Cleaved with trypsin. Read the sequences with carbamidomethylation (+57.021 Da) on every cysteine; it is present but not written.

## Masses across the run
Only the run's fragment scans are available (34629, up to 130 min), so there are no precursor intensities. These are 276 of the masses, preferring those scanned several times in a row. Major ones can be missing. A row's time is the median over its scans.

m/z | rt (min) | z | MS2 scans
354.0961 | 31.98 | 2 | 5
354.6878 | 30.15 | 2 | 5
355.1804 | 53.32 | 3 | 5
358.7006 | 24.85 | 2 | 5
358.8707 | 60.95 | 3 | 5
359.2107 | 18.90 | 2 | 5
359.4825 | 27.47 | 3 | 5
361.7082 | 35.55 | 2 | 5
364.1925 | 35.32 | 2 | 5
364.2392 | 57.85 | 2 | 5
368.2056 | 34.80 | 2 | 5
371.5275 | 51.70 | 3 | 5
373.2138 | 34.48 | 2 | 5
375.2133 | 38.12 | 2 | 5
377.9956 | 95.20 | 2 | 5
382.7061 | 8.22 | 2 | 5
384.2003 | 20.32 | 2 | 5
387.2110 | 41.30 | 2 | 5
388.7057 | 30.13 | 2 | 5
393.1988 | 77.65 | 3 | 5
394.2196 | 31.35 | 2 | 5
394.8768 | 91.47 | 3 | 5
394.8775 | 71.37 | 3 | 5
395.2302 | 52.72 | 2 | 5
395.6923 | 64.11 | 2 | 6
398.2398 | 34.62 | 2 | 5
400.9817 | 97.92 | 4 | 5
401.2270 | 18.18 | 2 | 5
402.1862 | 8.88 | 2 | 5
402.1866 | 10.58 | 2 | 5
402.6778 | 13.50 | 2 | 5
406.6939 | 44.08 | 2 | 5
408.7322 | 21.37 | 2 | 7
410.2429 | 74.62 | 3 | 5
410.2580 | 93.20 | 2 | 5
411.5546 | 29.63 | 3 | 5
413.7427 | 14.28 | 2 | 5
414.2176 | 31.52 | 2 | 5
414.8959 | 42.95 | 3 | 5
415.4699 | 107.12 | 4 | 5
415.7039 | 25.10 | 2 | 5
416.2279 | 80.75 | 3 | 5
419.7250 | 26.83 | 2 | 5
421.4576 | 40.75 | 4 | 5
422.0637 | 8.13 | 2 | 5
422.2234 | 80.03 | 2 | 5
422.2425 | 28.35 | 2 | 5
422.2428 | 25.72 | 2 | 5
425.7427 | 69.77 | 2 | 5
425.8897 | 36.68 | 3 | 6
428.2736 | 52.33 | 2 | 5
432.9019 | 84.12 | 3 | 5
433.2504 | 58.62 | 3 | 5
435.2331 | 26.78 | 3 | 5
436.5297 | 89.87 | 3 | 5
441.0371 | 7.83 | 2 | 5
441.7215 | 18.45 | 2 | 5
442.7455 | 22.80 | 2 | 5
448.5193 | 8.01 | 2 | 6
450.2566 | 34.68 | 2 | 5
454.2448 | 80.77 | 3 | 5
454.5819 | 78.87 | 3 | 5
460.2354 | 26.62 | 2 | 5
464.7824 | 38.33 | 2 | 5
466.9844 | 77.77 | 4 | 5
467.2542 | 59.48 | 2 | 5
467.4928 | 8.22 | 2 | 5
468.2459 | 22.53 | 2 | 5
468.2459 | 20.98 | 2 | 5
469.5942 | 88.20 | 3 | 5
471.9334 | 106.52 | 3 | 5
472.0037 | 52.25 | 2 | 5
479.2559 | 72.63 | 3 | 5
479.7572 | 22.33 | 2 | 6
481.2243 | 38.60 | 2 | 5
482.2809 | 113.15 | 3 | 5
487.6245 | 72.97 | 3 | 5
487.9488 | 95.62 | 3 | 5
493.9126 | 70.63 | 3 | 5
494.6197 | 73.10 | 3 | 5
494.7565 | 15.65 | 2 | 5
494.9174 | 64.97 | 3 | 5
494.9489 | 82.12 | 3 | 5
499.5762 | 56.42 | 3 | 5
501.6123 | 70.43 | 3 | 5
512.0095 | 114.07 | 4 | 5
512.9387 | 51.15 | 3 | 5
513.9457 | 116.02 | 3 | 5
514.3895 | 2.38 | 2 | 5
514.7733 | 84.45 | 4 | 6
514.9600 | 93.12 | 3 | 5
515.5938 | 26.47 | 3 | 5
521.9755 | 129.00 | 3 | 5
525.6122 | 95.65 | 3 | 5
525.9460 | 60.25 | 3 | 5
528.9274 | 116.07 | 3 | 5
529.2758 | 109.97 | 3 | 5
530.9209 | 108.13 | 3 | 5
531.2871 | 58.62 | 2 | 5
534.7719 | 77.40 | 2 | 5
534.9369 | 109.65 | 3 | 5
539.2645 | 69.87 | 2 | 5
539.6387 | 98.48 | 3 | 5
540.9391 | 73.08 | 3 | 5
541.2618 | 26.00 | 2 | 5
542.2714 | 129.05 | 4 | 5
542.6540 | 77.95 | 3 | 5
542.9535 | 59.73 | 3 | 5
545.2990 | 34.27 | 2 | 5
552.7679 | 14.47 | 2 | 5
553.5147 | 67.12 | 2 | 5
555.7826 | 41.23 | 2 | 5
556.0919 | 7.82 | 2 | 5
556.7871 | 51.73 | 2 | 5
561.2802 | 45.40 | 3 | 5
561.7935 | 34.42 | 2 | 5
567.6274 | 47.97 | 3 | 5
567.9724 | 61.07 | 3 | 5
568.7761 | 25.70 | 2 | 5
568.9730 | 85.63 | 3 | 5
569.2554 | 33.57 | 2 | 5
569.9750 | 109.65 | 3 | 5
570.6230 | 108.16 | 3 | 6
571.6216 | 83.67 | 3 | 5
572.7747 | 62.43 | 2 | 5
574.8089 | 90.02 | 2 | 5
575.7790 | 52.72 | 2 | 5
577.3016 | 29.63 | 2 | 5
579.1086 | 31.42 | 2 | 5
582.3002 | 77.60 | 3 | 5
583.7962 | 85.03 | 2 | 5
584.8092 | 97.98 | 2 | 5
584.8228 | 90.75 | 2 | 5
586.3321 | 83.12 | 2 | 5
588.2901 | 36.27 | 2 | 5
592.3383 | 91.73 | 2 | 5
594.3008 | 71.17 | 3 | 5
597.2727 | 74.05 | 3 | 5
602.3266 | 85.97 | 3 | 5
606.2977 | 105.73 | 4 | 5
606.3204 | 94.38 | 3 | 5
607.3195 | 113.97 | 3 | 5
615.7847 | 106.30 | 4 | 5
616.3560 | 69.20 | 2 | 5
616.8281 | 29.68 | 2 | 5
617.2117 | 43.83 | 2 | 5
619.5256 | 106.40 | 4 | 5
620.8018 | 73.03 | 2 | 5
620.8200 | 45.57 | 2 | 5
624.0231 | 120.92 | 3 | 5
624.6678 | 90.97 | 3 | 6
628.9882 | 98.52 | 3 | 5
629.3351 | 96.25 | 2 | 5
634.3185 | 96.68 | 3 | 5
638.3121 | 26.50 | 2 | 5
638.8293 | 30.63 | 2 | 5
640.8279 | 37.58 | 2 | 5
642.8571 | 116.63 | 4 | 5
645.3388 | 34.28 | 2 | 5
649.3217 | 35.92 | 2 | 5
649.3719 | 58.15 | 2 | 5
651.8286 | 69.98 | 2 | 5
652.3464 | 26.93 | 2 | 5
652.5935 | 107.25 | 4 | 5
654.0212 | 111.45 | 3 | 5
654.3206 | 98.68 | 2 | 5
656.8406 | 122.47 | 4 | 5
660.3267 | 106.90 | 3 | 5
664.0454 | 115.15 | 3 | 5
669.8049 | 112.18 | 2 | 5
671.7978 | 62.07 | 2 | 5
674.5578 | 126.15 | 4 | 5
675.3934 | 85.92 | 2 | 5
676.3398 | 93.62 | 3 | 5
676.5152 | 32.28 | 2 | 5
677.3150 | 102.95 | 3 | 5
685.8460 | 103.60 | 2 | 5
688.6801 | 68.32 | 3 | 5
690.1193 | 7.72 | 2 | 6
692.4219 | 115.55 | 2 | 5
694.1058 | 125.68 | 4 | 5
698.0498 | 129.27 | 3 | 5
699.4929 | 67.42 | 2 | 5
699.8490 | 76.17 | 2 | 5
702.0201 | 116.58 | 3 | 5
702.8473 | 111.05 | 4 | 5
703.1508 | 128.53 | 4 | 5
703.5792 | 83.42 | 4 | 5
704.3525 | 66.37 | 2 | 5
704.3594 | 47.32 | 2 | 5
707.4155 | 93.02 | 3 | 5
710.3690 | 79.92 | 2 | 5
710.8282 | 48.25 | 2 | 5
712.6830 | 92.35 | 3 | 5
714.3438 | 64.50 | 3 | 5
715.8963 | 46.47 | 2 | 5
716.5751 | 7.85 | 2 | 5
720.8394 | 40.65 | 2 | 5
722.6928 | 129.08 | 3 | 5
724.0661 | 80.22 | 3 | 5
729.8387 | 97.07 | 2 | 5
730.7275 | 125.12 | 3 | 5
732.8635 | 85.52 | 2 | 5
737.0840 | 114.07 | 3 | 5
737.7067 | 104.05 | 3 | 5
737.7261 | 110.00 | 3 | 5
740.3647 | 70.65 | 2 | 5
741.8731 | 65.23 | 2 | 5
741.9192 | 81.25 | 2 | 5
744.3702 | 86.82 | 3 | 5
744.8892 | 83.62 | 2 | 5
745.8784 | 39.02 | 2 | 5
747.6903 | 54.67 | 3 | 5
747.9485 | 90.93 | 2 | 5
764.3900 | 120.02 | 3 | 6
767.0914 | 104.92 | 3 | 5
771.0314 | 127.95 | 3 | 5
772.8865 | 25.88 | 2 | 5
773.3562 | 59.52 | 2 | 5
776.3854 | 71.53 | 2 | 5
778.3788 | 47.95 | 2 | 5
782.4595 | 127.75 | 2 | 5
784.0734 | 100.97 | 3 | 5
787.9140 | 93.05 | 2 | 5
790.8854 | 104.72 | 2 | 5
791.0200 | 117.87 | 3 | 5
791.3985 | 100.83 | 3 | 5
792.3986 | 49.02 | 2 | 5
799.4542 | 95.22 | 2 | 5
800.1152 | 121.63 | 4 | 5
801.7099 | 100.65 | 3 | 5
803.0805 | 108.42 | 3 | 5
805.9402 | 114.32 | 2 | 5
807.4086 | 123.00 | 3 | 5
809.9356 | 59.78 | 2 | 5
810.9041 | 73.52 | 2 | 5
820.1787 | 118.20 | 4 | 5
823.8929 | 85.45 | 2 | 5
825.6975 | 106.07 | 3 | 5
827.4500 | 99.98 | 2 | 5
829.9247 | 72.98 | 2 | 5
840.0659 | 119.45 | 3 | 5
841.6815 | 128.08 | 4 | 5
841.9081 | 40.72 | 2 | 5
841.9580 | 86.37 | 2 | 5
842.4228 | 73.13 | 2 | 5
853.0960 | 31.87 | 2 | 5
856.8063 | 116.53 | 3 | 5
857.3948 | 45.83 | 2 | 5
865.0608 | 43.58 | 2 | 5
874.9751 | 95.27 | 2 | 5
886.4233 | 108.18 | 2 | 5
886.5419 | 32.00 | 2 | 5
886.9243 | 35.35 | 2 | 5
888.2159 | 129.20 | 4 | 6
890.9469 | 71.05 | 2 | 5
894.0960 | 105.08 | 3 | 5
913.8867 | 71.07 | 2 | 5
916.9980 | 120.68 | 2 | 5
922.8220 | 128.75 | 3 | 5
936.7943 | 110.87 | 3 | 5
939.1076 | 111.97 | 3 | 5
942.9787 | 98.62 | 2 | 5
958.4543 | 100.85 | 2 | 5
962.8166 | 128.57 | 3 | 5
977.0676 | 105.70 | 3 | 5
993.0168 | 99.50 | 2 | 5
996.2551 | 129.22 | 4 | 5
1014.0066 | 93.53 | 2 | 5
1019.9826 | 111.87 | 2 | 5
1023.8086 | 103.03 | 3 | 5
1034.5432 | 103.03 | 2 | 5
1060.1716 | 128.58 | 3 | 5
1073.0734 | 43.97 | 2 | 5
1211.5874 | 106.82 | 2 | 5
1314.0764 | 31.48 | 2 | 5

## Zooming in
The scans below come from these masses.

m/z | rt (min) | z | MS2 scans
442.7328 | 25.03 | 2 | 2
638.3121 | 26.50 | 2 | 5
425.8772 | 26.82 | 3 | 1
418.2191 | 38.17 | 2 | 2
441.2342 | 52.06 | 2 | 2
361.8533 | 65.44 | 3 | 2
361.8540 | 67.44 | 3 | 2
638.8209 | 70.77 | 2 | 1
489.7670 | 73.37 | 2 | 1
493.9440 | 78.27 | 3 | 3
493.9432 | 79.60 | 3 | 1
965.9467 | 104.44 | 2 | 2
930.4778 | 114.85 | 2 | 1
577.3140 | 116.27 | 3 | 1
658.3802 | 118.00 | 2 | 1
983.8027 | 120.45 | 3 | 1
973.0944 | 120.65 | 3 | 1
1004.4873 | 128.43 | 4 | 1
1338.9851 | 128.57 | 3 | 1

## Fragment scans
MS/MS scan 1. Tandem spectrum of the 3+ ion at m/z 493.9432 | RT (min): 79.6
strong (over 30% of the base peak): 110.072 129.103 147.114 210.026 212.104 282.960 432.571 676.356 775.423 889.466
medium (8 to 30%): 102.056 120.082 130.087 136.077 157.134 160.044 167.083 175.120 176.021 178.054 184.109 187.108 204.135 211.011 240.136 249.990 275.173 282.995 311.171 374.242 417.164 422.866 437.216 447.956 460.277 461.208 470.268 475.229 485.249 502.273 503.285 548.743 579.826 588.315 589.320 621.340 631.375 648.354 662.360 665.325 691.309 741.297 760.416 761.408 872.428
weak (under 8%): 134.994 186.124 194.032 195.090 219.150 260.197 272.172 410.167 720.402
Sequences that fit:
1. ALHGELVEKEVAGK - very strong, 99%
Fragment annotation: 129.10 y1-18, 432.57 y12^3+, 110.07 immonium H, 147.11 y1, 157.13 a2, 648.35 y12^2+, 621.34 b6, 204.14 y2, 130.09 y1-17, 503.29 y5, 311.17 b6^2+, 579.83 y11^2+, 187.11 y2-17, 760.42 y7, 470.27 y13^3+, 631.38 y6, 102.06 immonium E, 437.22 internal LHGE, 275.17 y3, 374.24 y4, 720.40 b7, 186.12 y2-18

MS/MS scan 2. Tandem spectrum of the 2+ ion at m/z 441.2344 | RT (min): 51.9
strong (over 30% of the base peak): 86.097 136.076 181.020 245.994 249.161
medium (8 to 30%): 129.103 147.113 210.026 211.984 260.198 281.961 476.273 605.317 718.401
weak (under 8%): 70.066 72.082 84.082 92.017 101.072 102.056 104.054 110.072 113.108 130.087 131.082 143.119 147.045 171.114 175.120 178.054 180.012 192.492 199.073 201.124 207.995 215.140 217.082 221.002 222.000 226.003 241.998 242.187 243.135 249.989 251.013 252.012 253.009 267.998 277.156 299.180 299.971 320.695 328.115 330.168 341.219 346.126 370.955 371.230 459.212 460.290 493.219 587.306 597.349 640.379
Sequences that fit:
1. YLESELK - very strong, 99%
Fragment annotation: 136.08 immonium Y, 249.16 a2, 86.10 immonium L/I, 605.32 y5, 718.40 y6, 260.20 y2, 476.27 y4, 147.11 y1, 129.10 y1-18, 346.13 internal ESE, 587.31 y5-18, 277.16 b2, 328.12 internal ESE-18, 84.08 immonium K-17, 459.21 internal LESE, 243.14 internal LE, 130.09 y1-17, 215.14 internal LE-28, 217.08 internal ES, 102.06 immonium E, 330.17 internal LES, 371.23 y3-18, 199.07 internal ES-18, 242.19 y2-18

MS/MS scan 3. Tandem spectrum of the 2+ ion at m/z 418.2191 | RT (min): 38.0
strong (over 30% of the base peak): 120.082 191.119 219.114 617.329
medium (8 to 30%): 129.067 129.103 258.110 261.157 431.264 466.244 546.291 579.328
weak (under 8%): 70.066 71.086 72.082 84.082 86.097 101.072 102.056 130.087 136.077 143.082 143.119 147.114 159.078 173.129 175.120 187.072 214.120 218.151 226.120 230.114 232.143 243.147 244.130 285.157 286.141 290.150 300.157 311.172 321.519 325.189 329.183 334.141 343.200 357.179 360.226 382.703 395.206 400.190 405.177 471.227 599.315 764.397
Sequences that fit:
1. AFADAVNK - very strong, 99%
Fragment annotation: 191.12 a2, 120.08 immonium F, 617.33 y6, 219.11 b2, 261.16 y2, 546.29 y5, 431.26 y4, 129.10 y1-18, 187.07 internal AD, 360.23 y3, 72.08 immonium V, 147.11 y1, 244.13 y2-17, 357.18 internal ADAV, 84.08 immonium K-17, 382.70 y7^2+, 286.14 internal DAV, 764.40 y7, 243.15 y2-18, 334.14 internal FAD, 130.09 y1-17, 214.12 internal VN, 159.08 internal AD-28, 290.15 b3, 405.18 b4, 285.16 internal AVN, 599.32 y6-18, 343.20 y3-17
Likely co-fragmented peptide: AGELAYGR/2 at m/z 418.72, with 129.07 b2, 175.12 y1, 232.14 y2, 258.11 b3, 395.21 y3, 466.24 y4, 579.33 y5

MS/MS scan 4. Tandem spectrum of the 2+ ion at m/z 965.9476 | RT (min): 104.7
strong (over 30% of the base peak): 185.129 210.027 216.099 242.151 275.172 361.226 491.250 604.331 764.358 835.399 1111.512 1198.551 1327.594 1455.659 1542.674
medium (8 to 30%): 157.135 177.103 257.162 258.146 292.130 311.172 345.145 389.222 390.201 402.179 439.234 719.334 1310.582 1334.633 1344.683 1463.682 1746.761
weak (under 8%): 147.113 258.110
Sequences that fit:
1. LAGFSQESFEACLTDQK - very strong, 99%
Fragment annotation: 1198.55 y10, 1327.59 y11, 491.25 y4, 835.40 y7, 242.15 b3, 1542.67 y13, 1111.51 y9, 764.36 y6, 185.13 b2, 361.23 a4, 604.33 y5, 275.17 y2, 1455.66 y12, 216.10 internal SQ, 390.20 y3, 258.15 y2-17, 257.16 y2-18, 389.22 b4, 1310.58 y11-17, 157.14 a2, 1746.76 y15, 292.13 internal GFS, 258.11 internal QE, 147.11 y1

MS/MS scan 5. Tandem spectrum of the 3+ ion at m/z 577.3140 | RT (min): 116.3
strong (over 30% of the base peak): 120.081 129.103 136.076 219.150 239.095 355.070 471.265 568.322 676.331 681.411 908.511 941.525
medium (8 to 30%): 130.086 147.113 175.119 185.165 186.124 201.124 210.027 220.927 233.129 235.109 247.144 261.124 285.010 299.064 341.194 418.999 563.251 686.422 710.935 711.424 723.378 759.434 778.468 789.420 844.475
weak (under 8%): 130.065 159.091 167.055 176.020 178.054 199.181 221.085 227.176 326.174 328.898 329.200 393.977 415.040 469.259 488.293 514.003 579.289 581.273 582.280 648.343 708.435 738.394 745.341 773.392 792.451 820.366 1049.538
Sequences that fit:
1. DFGKDIIPYIVQHGK - very strong, 99%
Fragment annotation: 120.08 immonium F, 129.10 y1-18, 676.33 b6, 941.53 y8, 568.32 y5, 681.41 y6, 471.27 y8^2+, 136.08 immonium Y, 789.42 b7, 341.19 y3, 147.11 y1, 844.48 y7, 235.11 a2, 186.12 y2-18, 563.25 b5, 130.09 y1-17, 1049.54 b9, 469.26 y4, 648.34 a6, 738.39 internal PYIVQH

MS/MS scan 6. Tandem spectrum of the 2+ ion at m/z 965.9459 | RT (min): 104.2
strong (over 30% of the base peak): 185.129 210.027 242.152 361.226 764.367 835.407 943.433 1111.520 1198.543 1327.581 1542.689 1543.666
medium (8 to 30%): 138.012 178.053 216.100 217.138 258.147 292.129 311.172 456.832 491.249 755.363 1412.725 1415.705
The same precursor as scan 4 and at about the same time. The peaks in common include scan 4's b2, b3, y4, y6, y7, y9, y10 and y13.
Sequences that fit:
1. LAGFSQESFEACLTDQK - very strong, 99%
Fragment annotation: 1327.58 b12, 1198.54 y10, 1542.69 y13, 764.37 y6, 185.13 b2, 835.41 y7, 242.15 b3, 1111.52 y9, 491.25 y4, 216.10 internal SQ, 258.15 y2-17, 292.13 internal GFS

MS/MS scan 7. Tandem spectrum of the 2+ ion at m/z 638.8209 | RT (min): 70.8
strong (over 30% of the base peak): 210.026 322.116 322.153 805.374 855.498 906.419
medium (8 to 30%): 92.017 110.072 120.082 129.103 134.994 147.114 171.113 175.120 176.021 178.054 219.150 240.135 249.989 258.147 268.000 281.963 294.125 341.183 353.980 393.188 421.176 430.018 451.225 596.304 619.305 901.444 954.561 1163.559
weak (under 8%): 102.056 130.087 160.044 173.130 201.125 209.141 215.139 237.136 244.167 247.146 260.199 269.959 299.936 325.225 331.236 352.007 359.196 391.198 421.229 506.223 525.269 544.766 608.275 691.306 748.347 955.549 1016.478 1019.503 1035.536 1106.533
Sequences that fit:
1. IGSLTGELDSER - very strong, 99%
Fragment annotation: 906.42 y8, 805.37 y7, 258.15 b3, 1163.56 y11, 175.12 y1, 171.11 b2, 619.31 y5, 240.14 b3-18, 391.20 y3, 506.22 y4, 1019.50 y9, 102.06 immonium E, 1106.53 y10, 748.35 y6, 544.77 y10-18^2+

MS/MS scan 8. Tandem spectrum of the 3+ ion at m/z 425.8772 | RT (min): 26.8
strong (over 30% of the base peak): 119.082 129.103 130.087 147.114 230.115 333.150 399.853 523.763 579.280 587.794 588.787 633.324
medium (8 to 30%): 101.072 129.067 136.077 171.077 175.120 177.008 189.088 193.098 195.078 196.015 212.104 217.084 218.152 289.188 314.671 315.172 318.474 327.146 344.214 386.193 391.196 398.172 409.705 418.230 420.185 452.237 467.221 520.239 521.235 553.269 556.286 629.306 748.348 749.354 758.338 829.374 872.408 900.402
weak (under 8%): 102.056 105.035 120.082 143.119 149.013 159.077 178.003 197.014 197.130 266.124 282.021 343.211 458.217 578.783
Sequences that fit:
1. TQIDREDEAAK - very strong, 99%
Fragment annotation: 523.76 y9^2+, 147.11 y1, 129.10 y1-18, 579.28 y10-17^2+, 587.79 y10^2+, 230.12 b2, 130.09 y1-17, 467.22 y8^2+, 218.15 y2, 418.23 y4, 409.71 y7^2+, 289.19 y3, 101.07 immonium Q, 212.10 b2-18, 521.24 b9-17^2+, 458.22 y8-18^2+, 102.06 immonium E, 578.78 y10-18^2+
Likely co-fragmented peptide: TDLESER/2 at m/z 425.20, with 175.12 y1, 217.08 b2, 391.20 y3, 520.24 y4, 633.32 y5, 748.35 y6

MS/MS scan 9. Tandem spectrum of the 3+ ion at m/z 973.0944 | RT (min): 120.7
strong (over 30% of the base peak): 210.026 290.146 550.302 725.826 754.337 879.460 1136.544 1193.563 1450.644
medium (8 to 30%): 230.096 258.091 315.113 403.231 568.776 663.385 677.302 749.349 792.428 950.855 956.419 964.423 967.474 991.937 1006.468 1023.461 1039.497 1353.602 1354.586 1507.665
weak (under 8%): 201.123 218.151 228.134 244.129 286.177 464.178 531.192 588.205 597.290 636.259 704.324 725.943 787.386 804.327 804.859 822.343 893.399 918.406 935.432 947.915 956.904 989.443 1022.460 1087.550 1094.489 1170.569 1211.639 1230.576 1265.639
Sequences that fit:
1. IATSDNFWAMGDTGPCGPCSEIFIDR - very strong, 99%
Fragment annotation: 1136.54 y9, 1193.56 y10, 725.83 y12^2+, 550.30 y4, 1450.64 y12, 290.15 y2, 879.46 y7, 754.34 y13^2+, 1006.47 b9, 663.39 y5, 1507.67 y13, 403.23 y3, 1353.60 y11, 315.11 internal GPC, 258.09 internal PC, 568.78 y9^2+, 792.43 y6, 230.10 internal PC-28, 1039.50 y8, 677.30 y11^2+, 1023.46 y8-17 13C, 749.35 b7, 991.94 y18^2+, 956.42 y17^2+, 1022.46 y8-17, 918.41 b8-17, 804.86 y14^2+, 989.44 b9-17, 935.43 b8, 597.29 y10^2+, 286.18 b3, 464.18 internal SDNF

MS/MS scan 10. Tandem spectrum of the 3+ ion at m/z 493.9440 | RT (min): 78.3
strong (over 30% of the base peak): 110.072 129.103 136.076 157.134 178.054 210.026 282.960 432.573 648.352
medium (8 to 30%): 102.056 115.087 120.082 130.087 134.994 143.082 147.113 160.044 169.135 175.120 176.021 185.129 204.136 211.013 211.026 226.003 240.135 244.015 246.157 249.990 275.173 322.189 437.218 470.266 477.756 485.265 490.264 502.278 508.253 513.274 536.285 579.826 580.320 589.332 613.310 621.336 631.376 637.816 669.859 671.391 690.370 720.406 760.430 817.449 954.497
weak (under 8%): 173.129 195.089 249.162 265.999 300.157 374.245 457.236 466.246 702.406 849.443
Same precursor as scan 1. Shared peaks include scan 1's y3, y4, y6, y7, y11^2+, y12^2+, y12^3+ and y13^3+.
Sequences that fit:
1. ALHGELVEKEVAGK - very strong, 99%
Fragment annotation: 129.10 y1-18, 432.57 y12^3+, 157.13 a2, 110.07 immonium H, 648.35 y12^2+, 147.11 y1, 579.83 y11^2+, 760.43 y7, 204.14 y2, 102.06 immonium E, 185.13 b2, 275.17 y3, 470.27 y13^3+, 130.09 y1-17, 322.19 b3, 621.34 b6, 508.25 b5, 631.38 y6, 720.41 b7, 485.27 y5-18, 437.22 internal LHGE, 374.25 y4, 300.16 internal GEL, 702.41 b7-18, 849.44 b8

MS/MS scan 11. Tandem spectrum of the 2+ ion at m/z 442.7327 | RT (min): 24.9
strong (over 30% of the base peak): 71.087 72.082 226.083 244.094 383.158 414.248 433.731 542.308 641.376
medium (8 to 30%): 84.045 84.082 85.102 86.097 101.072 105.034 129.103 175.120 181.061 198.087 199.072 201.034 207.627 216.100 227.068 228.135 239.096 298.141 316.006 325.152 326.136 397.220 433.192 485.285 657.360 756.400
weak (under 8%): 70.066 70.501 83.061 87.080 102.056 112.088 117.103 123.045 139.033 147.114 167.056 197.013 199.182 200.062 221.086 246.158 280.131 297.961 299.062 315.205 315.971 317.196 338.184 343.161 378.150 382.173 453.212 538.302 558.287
Sequences that fit:
1. QDVGAPAAR - very strong, 99%
Fragment annotation: 414.25 y4, 542.31 y6, 433.73 prec-18^2+, 72.08 immonium V, 641.38 y7, 226.08 b2-18, 383.16 b4-17, 244.09 b2, 207.63 y4^2+, 326.14 b3-17, 175.12 y1, 101.07 a1, 227.07 b2-17, 485.29 y5, 84.05 immonium Q-17, 756.40 y8, 216.10 a2, 228.14 internal VGA, 397.22 y4-17, 325.15 b3-18, 343.16 b3, 70.07 immonium P, 453.21 b5-18, 246.16 y2, 112.09 immonium R-17, 317.20 y3, 382.17 b4-18

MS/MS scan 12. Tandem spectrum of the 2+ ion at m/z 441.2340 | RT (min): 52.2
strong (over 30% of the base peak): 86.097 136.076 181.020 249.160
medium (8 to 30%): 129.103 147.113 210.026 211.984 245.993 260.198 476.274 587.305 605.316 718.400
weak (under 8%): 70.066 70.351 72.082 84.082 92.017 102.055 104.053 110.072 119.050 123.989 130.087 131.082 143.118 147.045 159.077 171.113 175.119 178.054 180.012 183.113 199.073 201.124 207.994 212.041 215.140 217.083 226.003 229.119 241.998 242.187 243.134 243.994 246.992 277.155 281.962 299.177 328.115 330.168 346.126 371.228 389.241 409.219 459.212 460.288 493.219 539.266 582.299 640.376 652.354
The same precursor as scan 2 and at about the same time. Recurring here: that scan's b2, y1, y2, y4, y5 and y6.
Sequences that fit:
1. YLESELK - very strong, 99%
Fragment annotation: 136.08 immonium Y, 249.16 a2, 86.10 immonium L/I, 605.32 y5, 260.20 y2, 718.40 y6, 147.11 y1, 587.31 y5-18, 129.10 y1-18, 476.27 y4, 277.16 b2, 346.13 internal ESE, 328.12 internal ESE-18, 84.08 immonium K-17, 102.06 immonium E, 243.13 internal LE, 217.08 internal ES, 130.09 y1-17, 459.21 internal LESE, 330.17 internal LES, 371.23 y3-18, 215.14 internal LE-28, 389.24 y3, 242.19 y2-18, 199.07 internal ES-18

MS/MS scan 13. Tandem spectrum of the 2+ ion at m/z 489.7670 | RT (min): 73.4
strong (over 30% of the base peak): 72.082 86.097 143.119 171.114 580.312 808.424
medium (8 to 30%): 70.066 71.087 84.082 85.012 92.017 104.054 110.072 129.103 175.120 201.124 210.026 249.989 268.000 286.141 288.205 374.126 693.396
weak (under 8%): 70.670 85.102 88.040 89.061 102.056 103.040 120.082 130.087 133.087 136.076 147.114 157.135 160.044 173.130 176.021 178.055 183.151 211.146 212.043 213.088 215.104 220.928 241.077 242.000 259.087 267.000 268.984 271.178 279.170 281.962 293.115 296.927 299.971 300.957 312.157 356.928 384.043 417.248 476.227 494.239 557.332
Sequences that fit:
1. AVDIYEIR - very strong, 99%
Fragment annotation: 143.12 a2, 808.42 y6, 72.08 immonium V, 86.10 immonium L/I, 171.11 b2, 580.31 y4, 286.14 b3, 288.21 y2, 175.12 y1, 693.40 y5, 136.08 immonium Y, 417.25 y3, 102.06 immonium E, 293.12 internal YE, 271.18 y2-17, 215.10 internal VD, 88.04 immonium D

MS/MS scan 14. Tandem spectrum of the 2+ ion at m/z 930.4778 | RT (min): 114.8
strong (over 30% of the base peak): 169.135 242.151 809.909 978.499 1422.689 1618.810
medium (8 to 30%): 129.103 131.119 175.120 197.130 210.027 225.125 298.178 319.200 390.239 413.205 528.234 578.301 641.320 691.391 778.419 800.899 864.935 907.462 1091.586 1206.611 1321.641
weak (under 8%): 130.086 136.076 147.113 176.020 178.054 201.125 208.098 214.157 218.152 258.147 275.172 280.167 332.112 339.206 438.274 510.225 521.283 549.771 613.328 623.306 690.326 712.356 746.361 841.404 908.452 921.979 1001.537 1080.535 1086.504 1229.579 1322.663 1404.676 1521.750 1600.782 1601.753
Sequences that fit:
1. IQPVTDDIAESLGMATAK - very strong, 99%
Fragment annotation: 1618.81 y16, 809.91 y16^2+, 1422.69 y14, 242.15 b2, 978.50 y10, 169.14 internal PV-28, 197.13 internal PV, 907.46 y9, 778.42 y8, 528.23 internal PVTDD, 1321.64 y13, 225.13 b2-17, 1091.59 y11, 578.30 y6, 800.90 y16-18^2+, 1206.61 y12, 413.21 internal PVTD, 298.18 internal PVT, 691.39 y7, 864.94 y17-18^2+, 641.32 internal PVTDDI, 319.20 y3, 390.24 y4, 129.10 y1-18, 1322.66 b13-17, 218.15 y2, 339.21 b3, 1521.75 y15, 332.11 internal TDD, 147.11 y1, 201.13 y2-17, 280.17 internal PVT-18, 1404.68 y14-18, 214.16 a2, 521.28 y5, 130.09 y1-17, 258.15 internal SLG, 438.27 b4

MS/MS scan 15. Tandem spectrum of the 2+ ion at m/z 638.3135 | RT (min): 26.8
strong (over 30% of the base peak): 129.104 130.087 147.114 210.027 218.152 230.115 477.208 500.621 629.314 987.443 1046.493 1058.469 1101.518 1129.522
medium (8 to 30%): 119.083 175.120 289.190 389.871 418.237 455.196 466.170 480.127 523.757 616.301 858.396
Same neutral mass as scan 8, at another charge and at about the same time. Recurring here: that scan's b2, y1, y2, y3, y4 and y9^2+.
Sequences that fit:
1. TQIDREDEAAK - very strong, 98%
Fragment annotation: 1129.52 b10, 129.10 y1-18, 147.11 y1, 218.15 y2, 230.12 b2, 1058.47 b9, 130.09 y1-17, 987.44 b8, 629.31 prec-18^2+, 858.40 b7, 289.19 y3, 418.24 y4, 523.76 y9^2+

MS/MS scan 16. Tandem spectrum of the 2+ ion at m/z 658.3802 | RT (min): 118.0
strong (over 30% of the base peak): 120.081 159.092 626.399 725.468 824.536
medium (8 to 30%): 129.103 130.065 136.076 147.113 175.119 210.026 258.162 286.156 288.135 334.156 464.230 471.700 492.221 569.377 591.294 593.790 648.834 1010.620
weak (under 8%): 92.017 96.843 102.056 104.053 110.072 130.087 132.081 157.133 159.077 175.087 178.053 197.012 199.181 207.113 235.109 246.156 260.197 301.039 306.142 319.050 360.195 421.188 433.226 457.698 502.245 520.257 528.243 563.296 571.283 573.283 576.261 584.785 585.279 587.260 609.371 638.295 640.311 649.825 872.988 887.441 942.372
Sequences that fit:
1. ASFWVVGPLLAR - very strong, 99%
Fragment annotation: 725.47 y7, 626.40 y6, 824.54 y8, 120.08 immonium F, 159.09 immonium W, 288.14 b3-18, 1010.62 y9, 569.38 y5, 334.16 internal FW, 175.12 y1, 492.22 b4, 464.23 a4, 591.29 b5, 258.16 internal WV-28, 286.16 internal WV, 306.14 b3, 421.19 internal SFW, 207.11 internal SF-28, 159.08 b2, 573.28 b5-18, 563.30 a5, 433.23 internal FWV, 246.16 y2, 609.37 y6-17, 520.26 internal SFWV, 235.11 internal SF

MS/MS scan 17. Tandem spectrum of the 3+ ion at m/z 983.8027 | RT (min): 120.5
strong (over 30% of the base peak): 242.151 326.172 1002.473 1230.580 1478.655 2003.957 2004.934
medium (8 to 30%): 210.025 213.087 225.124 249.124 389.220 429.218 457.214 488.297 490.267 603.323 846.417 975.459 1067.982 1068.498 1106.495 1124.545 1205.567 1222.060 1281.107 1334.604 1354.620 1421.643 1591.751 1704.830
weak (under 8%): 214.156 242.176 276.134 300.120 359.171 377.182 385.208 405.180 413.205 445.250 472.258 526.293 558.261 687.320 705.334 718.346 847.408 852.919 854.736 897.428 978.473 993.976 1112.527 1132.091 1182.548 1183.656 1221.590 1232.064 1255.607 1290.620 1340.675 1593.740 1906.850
Sequences that fit:
1. IQFTPDLMPSDILGSEVMEQDDQGKR - very strong, 99%
Fragment annotation: 242.15 b2, 1002.47 y18^2+, 1230.58 y22^2+, 2003.96 y18, 326.17 internal PDL, 1478.66 y13, 389.22 b3, 1106.50 y9, 975.46 y8, 488.30 y4, 1591.75 y14, 1067.98 y19^2+, 225.12 b2-17, 1281.11 y23^2+, 457.21 internal PDLM, 1354.62 y24^2+, 490.27 b4, 213.09 internal PD, 1704.83 y15, 846.42 y7, 1421.64 y12, 429.22 internal LMPS, 1205.57 y10, 1124.55 y20^2+, 1334.60 y11, 1222.06 y22-17^2+, 603.32 y5, 249.12 internal FT, 377.18 internal QFT, 276.13 internal QF, 214.16 a2, 718.35 y6, 993.98 y18-17^2+, 413.21 internal PSDI, 472.26 b4-18, 359.17 internal QFT-18, 300.12 internal PSD, 1221.59 y22-18^2+, 1112.53 b10-18, 1340.68 b12-18, 852.92 y15^2+, 526.29 internal PSDIL

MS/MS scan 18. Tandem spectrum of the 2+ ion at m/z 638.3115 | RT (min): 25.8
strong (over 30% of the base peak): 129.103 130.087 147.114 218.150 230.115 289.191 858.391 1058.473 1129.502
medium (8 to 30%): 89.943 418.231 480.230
The same neutral mass as scan 8, in a different charge state. The peaks in common include scan 8's b2, y1, y2, y3 and y4.
Sequences that fit:
1. TQIDREDEAAK - very strong, 98%
Fragment annotation: 147.11 y1, 1129.50 b10, 129.10 y1-18, 858.39 b7, 1058.47 b9, 218.15 y2, 230.12 b2, 289.19 y3, 130.09 y1-17, 418.23 y4

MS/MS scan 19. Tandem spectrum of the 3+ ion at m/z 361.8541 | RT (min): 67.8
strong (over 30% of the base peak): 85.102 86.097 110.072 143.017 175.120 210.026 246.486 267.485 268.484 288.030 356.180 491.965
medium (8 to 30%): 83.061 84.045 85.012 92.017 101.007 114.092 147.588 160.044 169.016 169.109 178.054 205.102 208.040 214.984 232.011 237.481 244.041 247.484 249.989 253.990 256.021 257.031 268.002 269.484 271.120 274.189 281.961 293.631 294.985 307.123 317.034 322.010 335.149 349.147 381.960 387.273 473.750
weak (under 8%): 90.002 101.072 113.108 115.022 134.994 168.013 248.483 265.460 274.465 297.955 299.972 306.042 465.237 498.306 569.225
Sequences that fit:
1. HRDCQLVR - very strong, 99%
Fragment annotation: 356.18 prec-17^3+, 110.07 immonium H, 86.10 immonium L/I, 175.12 y1, 473.75 y7^2+, 274.19 y2, 387.27 y3, 205.10 b3^2+, 349.15 b5^2+, 84.05 immonium Q-17, 147.59 b2^2+, 498.31 y4-17, 465.24 y7-17^2+, 101.07 immonium Q, 569.23 b4

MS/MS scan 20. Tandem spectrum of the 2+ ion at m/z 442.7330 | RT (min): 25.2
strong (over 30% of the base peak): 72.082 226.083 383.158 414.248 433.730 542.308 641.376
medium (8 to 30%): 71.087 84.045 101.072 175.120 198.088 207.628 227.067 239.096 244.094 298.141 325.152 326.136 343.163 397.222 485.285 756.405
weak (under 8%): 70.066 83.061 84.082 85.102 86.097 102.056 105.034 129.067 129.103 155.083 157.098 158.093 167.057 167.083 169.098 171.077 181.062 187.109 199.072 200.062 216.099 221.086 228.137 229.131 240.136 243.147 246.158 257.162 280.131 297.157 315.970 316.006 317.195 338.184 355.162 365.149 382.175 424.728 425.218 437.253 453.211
The same precursor as scan 11 and at about the same time. Recurring here: scan 11's y2, y3, y4, y4^2+, y5, y6, y7 and y8.
Sequences that fit:
1. QDVGAPAAR - very strong, 99%
Fragment annotation: 414.25 y4, 542.31 y6, 433.73 prec-18^2+, 72.08 immonium V, 641.38 y7, 383.16 b4-17, 226.08 b2-18, 207.63 y4^2+, 244.09 b2, 326.14 b3-17, 101.07 a1, 175.12 y1, 485.29 y5, 227.07 b2-17, 84.05 immonium Q-17, 756.41 y8, 397.22 y4-17, 343.16 b3, 325.15 b3-18, 216.10 a2, 453.21 b5-18, 70.07 immonium P, 382.18 b4-18, 317.20 y3, 157.10 internal VG, 297.16 internal GAPA, 129.10 internal VG-28, 129.07 internal GA, 158.09 y1-17, 169.10 internal AP, 229.13 y2-17, 228.14 internal VGA, 240.14 internal APA, 243.15 y5^2+, 246.16 y2

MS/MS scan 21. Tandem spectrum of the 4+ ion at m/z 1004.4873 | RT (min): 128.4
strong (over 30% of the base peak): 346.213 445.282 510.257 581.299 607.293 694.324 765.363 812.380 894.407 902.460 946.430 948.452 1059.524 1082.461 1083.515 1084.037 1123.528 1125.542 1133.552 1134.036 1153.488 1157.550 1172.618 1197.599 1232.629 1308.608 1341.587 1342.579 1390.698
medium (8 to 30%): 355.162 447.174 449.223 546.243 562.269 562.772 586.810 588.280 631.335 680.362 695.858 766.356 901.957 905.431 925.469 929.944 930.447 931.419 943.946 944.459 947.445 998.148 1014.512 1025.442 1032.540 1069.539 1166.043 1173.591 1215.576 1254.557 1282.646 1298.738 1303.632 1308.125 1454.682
Sequences that fit:
1. VVFVPNYNVSAAEILMPAADLSEQISTAGMEASGTGNMK picked at isotope +2 - weak, 55%
2. VVFVPNYNVSAAEILMPAADLSEQ[Deamidated]ISTAGMEASGTGNMK picked at isotope +1 - very weak, 35%
Fragment annotation (first sequence): 1082.46 y11, 346.21 b3, 445.28 b4, 1342.58 y14 13C, 1390.70 b13, 1341.59 y14, 1153.49 y12, 694.32 y7, 765.36 y8, 1172.62 b11-18, 607.29 y6, 894.41 y9, 355.16 internal PAAD, 1025.44 y10, 1173.59 b11-17, 947.45 y19-18^2+, 1254.56 y13, 588.28 internal PNYNV, 1454.68 y15, 1303.63 y26-17^2+, 449.22 y4, 1032.54 b9

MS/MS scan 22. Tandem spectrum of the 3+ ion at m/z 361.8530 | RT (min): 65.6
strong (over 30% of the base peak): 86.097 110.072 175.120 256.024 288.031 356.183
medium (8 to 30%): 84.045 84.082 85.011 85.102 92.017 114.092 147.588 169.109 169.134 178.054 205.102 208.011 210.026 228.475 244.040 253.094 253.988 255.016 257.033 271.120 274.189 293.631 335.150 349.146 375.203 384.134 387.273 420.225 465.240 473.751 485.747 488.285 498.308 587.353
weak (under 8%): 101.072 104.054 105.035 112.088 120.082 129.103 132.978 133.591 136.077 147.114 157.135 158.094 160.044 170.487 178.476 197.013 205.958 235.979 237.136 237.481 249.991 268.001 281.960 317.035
Same precursor as scan 19, but 2 min earlier. Recurring here: scan 19's b2^2+, b3^2+, b5^2+, y1, y2, y3 and y7^2+.
Sequences that fit:
1. HRDCQLVR - very strong, 99%
Fragment annotation: 86.10 immonium L/I, 110.07 immonium H, 356.18 prec-17^3+, 175.12 y1, 473.75 y7^2+, 274.19 y2, 387.27 y3, 349.15 b5^2+, 205.10 b3^2+, 498.31 y4-17, 84.05 immonium Q-17, 147.59 b2^2+, 465.24 y7-17^2+, 112.09 immonium R-17, 158.09 y1-17, 101.07 immonium Q

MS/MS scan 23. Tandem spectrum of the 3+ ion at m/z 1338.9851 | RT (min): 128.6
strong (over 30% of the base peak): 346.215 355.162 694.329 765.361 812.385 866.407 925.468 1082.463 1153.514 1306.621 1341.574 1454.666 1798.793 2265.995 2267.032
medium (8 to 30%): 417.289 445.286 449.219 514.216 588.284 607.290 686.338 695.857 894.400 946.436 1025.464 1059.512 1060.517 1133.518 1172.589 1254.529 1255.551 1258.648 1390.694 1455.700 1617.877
Sequences that fit:
1. VVFVPNYNVSAAEILMPAADLSEQISTAGMEASGTGNMK picked at isotope +2 - strong, 90%
Fragment annotation: 1341.57 y14, 1082.46 y11, 346.22 b3, 355.16 internal PAAD, 765.36 y8, 694.33 y7, 1153.51 y12, 1798.79 y18, 1454.67 y15, 2266.00 y23, 1254.53 y13, 894.40 y9, 1172.59 b11-18, 607.29 y6, 449.22 y4, 1133.52 y23^2+, 445.29 b4, 1390.69 b13, 588.28 internal PNYNV, 417.29 a4

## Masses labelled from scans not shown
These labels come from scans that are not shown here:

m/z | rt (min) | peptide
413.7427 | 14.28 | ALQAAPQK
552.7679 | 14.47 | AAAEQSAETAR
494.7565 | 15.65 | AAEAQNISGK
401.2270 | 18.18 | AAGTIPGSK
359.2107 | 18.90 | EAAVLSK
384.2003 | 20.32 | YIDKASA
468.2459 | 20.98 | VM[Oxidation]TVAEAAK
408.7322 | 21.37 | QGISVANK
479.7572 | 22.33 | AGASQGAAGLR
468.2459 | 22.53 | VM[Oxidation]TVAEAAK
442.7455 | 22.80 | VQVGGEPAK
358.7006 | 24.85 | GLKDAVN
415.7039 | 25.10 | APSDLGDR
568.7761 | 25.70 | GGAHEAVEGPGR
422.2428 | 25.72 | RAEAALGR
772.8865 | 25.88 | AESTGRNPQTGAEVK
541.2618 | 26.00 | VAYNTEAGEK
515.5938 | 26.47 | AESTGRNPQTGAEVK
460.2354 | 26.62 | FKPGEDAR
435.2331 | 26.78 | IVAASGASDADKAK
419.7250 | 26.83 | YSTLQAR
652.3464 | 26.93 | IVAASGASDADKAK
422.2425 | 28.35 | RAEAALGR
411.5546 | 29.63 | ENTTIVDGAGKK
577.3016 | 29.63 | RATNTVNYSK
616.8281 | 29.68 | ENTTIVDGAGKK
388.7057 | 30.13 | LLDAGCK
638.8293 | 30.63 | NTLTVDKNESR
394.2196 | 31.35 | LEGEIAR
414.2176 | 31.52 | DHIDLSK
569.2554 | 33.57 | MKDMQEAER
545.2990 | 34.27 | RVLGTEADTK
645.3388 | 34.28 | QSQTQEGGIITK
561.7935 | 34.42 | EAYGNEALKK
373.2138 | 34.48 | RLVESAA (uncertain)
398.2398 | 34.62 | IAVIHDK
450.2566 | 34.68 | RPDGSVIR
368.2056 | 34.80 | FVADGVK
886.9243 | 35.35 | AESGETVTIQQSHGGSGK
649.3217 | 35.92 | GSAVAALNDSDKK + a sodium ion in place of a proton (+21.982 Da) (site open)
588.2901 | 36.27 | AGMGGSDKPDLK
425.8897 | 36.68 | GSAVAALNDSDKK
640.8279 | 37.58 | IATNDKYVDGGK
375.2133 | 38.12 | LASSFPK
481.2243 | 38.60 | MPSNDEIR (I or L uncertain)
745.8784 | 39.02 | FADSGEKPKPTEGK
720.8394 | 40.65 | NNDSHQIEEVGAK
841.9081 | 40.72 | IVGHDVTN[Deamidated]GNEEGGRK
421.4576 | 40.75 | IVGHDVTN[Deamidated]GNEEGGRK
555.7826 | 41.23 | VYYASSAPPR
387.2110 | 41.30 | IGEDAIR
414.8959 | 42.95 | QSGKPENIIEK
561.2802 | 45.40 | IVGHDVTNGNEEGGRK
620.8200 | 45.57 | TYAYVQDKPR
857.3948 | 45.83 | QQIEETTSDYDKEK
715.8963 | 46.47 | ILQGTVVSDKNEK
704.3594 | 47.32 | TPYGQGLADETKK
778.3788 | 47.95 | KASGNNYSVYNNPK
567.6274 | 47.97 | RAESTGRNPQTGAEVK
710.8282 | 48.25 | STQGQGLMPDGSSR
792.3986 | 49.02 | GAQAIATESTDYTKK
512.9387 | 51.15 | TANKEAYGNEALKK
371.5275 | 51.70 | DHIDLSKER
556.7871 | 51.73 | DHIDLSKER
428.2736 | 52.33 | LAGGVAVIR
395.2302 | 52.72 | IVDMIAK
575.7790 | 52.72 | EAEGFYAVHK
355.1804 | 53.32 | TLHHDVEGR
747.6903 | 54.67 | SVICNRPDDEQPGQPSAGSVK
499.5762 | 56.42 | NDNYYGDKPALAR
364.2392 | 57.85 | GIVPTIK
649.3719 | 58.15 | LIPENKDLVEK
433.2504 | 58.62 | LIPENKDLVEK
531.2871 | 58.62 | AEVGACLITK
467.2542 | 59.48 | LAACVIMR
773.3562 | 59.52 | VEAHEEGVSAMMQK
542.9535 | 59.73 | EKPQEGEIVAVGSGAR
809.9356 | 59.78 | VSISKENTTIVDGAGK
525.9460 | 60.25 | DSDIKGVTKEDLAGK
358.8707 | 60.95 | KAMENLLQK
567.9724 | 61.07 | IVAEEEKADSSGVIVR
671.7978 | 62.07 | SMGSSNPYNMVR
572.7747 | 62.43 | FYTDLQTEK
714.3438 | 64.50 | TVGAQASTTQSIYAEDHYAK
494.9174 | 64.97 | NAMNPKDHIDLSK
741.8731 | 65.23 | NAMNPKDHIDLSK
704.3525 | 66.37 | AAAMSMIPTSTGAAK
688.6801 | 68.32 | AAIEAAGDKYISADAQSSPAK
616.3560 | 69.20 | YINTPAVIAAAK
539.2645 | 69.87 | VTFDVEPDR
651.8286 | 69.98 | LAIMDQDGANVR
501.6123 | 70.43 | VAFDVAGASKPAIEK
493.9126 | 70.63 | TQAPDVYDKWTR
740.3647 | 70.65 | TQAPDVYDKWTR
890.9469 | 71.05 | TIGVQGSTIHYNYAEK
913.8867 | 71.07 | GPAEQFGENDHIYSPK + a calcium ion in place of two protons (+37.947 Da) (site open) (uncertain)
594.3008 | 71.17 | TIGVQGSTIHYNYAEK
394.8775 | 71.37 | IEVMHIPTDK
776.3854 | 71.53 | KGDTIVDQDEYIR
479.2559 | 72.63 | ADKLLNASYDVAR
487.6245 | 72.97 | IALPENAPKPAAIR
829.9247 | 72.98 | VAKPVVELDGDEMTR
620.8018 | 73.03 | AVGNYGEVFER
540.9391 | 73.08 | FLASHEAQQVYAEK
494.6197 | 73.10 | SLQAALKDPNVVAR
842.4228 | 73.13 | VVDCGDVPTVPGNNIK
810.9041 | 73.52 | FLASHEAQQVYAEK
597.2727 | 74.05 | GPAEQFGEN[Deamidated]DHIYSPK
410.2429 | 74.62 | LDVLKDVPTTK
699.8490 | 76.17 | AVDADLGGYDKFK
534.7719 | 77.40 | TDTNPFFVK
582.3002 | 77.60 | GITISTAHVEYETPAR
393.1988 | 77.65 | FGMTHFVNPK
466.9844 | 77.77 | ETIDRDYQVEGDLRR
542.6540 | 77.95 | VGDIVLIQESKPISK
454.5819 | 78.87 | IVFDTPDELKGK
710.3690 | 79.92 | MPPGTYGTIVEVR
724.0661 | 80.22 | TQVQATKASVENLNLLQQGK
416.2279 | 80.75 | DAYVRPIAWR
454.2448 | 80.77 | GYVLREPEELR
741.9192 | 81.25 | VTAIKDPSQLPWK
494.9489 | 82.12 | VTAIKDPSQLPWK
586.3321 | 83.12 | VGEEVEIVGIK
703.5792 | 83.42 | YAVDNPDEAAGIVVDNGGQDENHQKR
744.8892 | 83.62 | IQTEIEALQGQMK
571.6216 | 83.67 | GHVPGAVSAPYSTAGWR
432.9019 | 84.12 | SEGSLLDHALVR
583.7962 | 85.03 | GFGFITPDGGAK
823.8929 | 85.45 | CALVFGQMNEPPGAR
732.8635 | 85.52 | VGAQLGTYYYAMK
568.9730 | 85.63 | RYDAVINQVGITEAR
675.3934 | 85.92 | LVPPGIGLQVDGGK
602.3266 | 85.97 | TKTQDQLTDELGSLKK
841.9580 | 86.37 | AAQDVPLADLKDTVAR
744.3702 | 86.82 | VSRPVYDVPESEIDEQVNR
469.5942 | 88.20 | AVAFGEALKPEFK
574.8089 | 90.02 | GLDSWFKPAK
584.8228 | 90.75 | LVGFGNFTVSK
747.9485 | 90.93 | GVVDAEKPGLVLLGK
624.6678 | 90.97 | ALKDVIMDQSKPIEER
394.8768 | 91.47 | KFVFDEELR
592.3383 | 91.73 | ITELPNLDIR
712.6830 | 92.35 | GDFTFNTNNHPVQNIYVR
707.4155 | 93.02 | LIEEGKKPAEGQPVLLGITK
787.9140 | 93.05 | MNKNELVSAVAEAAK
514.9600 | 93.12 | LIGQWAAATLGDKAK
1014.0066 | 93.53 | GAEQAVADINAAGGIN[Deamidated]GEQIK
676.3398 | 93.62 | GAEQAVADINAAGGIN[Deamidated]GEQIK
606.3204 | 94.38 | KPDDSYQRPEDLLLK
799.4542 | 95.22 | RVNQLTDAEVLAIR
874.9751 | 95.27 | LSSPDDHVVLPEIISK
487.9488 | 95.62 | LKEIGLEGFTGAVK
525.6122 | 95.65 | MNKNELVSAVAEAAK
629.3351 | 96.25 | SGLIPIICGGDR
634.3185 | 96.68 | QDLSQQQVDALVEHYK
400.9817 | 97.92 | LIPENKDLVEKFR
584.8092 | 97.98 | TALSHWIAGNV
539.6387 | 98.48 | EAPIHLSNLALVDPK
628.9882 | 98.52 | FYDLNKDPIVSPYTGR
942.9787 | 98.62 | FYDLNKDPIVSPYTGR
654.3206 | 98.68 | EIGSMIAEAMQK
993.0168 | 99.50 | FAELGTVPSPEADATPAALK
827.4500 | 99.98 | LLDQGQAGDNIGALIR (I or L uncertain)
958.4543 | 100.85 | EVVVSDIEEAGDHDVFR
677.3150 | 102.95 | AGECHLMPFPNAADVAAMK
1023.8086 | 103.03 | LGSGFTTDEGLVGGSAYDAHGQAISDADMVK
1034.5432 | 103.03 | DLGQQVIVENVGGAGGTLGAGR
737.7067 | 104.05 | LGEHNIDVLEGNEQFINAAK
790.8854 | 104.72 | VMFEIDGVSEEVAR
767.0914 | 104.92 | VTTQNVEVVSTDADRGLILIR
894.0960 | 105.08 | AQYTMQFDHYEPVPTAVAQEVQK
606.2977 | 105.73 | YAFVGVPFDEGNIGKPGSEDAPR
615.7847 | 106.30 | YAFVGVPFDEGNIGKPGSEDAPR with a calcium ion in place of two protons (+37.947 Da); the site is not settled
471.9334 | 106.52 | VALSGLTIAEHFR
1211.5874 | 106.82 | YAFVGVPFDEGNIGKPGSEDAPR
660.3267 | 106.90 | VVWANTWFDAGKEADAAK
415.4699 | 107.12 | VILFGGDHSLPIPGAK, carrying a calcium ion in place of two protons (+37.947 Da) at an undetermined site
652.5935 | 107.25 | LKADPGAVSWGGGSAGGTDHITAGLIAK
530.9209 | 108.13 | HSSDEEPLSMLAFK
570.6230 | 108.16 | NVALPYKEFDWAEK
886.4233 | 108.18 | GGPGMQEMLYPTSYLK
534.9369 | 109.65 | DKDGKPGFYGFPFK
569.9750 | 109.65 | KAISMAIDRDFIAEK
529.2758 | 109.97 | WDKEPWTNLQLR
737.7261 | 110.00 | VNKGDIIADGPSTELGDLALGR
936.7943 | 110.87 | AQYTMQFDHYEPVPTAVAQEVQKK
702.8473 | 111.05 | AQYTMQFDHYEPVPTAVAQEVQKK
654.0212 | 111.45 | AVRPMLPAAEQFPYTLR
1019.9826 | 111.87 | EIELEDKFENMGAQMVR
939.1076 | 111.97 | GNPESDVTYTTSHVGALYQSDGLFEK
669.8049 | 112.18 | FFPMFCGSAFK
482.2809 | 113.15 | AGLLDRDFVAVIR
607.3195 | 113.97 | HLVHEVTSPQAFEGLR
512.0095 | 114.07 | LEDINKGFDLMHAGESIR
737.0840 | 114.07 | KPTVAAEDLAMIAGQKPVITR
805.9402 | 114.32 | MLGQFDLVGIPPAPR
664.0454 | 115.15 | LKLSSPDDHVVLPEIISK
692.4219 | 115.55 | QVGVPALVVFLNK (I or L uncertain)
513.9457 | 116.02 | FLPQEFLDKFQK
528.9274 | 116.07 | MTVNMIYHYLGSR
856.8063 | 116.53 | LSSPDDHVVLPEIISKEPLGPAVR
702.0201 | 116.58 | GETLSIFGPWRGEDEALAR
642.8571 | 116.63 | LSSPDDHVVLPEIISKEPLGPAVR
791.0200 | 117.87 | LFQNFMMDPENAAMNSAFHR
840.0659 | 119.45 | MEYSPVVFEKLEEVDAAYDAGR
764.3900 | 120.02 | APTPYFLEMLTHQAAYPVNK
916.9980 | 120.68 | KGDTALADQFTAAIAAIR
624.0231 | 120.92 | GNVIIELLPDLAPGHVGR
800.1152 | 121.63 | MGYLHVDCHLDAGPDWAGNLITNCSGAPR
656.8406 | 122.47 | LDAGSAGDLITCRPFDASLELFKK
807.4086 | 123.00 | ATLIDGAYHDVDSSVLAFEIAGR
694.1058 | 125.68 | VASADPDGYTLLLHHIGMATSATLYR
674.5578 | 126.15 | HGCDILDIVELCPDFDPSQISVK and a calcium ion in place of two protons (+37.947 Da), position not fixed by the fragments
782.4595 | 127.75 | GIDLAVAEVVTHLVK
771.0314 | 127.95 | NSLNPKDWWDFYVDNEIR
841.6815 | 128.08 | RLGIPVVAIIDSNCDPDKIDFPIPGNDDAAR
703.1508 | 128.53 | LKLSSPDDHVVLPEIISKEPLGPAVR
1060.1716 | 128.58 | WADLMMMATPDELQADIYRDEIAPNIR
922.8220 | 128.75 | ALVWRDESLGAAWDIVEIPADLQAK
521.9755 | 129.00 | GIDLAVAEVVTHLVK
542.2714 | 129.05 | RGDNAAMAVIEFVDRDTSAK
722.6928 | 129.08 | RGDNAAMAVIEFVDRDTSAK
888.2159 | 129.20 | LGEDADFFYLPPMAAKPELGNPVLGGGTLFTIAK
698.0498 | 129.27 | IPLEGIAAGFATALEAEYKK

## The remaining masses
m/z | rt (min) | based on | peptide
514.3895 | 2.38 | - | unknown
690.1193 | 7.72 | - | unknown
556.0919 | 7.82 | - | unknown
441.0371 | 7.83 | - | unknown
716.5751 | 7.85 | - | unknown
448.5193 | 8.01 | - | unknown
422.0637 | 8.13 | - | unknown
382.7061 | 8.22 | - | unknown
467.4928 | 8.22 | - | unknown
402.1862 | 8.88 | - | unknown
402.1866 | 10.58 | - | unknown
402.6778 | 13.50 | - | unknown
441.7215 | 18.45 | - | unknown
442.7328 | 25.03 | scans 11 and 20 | QDVGAPAAR
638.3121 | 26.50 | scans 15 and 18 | TQIDREDEAAK
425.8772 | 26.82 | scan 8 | TQIDREDEAAK
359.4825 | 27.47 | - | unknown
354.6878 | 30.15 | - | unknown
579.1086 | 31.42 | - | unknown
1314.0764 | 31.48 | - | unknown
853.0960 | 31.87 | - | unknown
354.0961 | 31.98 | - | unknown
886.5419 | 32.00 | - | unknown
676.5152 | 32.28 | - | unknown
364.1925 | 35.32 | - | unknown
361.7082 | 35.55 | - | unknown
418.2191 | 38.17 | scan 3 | AFADAVNK
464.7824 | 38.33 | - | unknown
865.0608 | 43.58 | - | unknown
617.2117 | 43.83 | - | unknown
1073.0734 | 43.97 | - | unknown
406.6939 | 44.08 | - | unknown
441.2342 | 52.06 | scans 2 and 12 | YLESELK
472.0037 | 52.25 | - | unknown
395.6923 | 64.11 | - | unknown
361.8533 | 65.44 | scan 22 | HRDCQLVR
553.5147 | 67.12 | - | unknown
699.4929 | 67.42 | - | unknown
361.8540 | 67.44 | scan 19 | HRDCQLVR
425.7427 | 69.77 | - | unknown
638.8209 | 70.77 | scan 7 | IGSLTGELDSER
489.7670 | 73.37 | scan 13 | AVDIYEIR
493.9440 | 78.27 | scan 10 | ALHGELVEKEVAGK
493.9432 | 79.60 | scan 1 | ALHGELVEKEVAGK
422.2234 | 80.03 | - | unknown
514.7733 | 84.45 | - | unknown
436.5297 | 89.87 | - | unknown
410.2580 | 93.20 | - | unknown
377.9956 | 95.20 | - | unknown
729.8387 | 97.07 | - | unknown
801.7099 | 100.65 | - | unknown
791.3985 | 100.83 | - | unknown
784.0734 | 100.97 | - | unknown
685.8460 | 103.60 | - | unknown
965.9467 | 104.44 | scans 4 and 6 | LAGFSQESFEACLTDQK
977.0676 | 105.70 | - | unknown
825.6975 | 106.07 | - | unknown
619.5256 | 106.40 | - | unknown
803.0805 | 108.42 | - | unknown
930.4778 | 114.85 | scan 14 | IQPVTDDIAESLGMATAK
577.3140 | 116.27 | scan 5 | DFGKDIIPYIVQHGK
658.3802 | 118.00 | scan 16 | ASFWVVGPLLAR
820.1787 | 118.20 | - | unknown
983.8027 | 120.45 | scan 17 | IQFTPDLMPSDILGSEVMEQDDQGKR
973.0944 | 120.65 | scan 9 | IATSDNFWAMGDTGPCGPCSEIFIDR
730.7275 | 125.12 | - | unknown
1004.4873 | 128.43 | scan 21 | VVFVPNYNVSAAEILMPAADLSEQISTAGMEASGTGNMK picked at isotope +2 (uncertain)
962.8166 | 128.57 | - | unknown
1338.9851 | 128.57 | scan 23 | VVFVPNYNVSAAEILMPAADLSEQISTAGMEASGTGNMK picked at isotope +2
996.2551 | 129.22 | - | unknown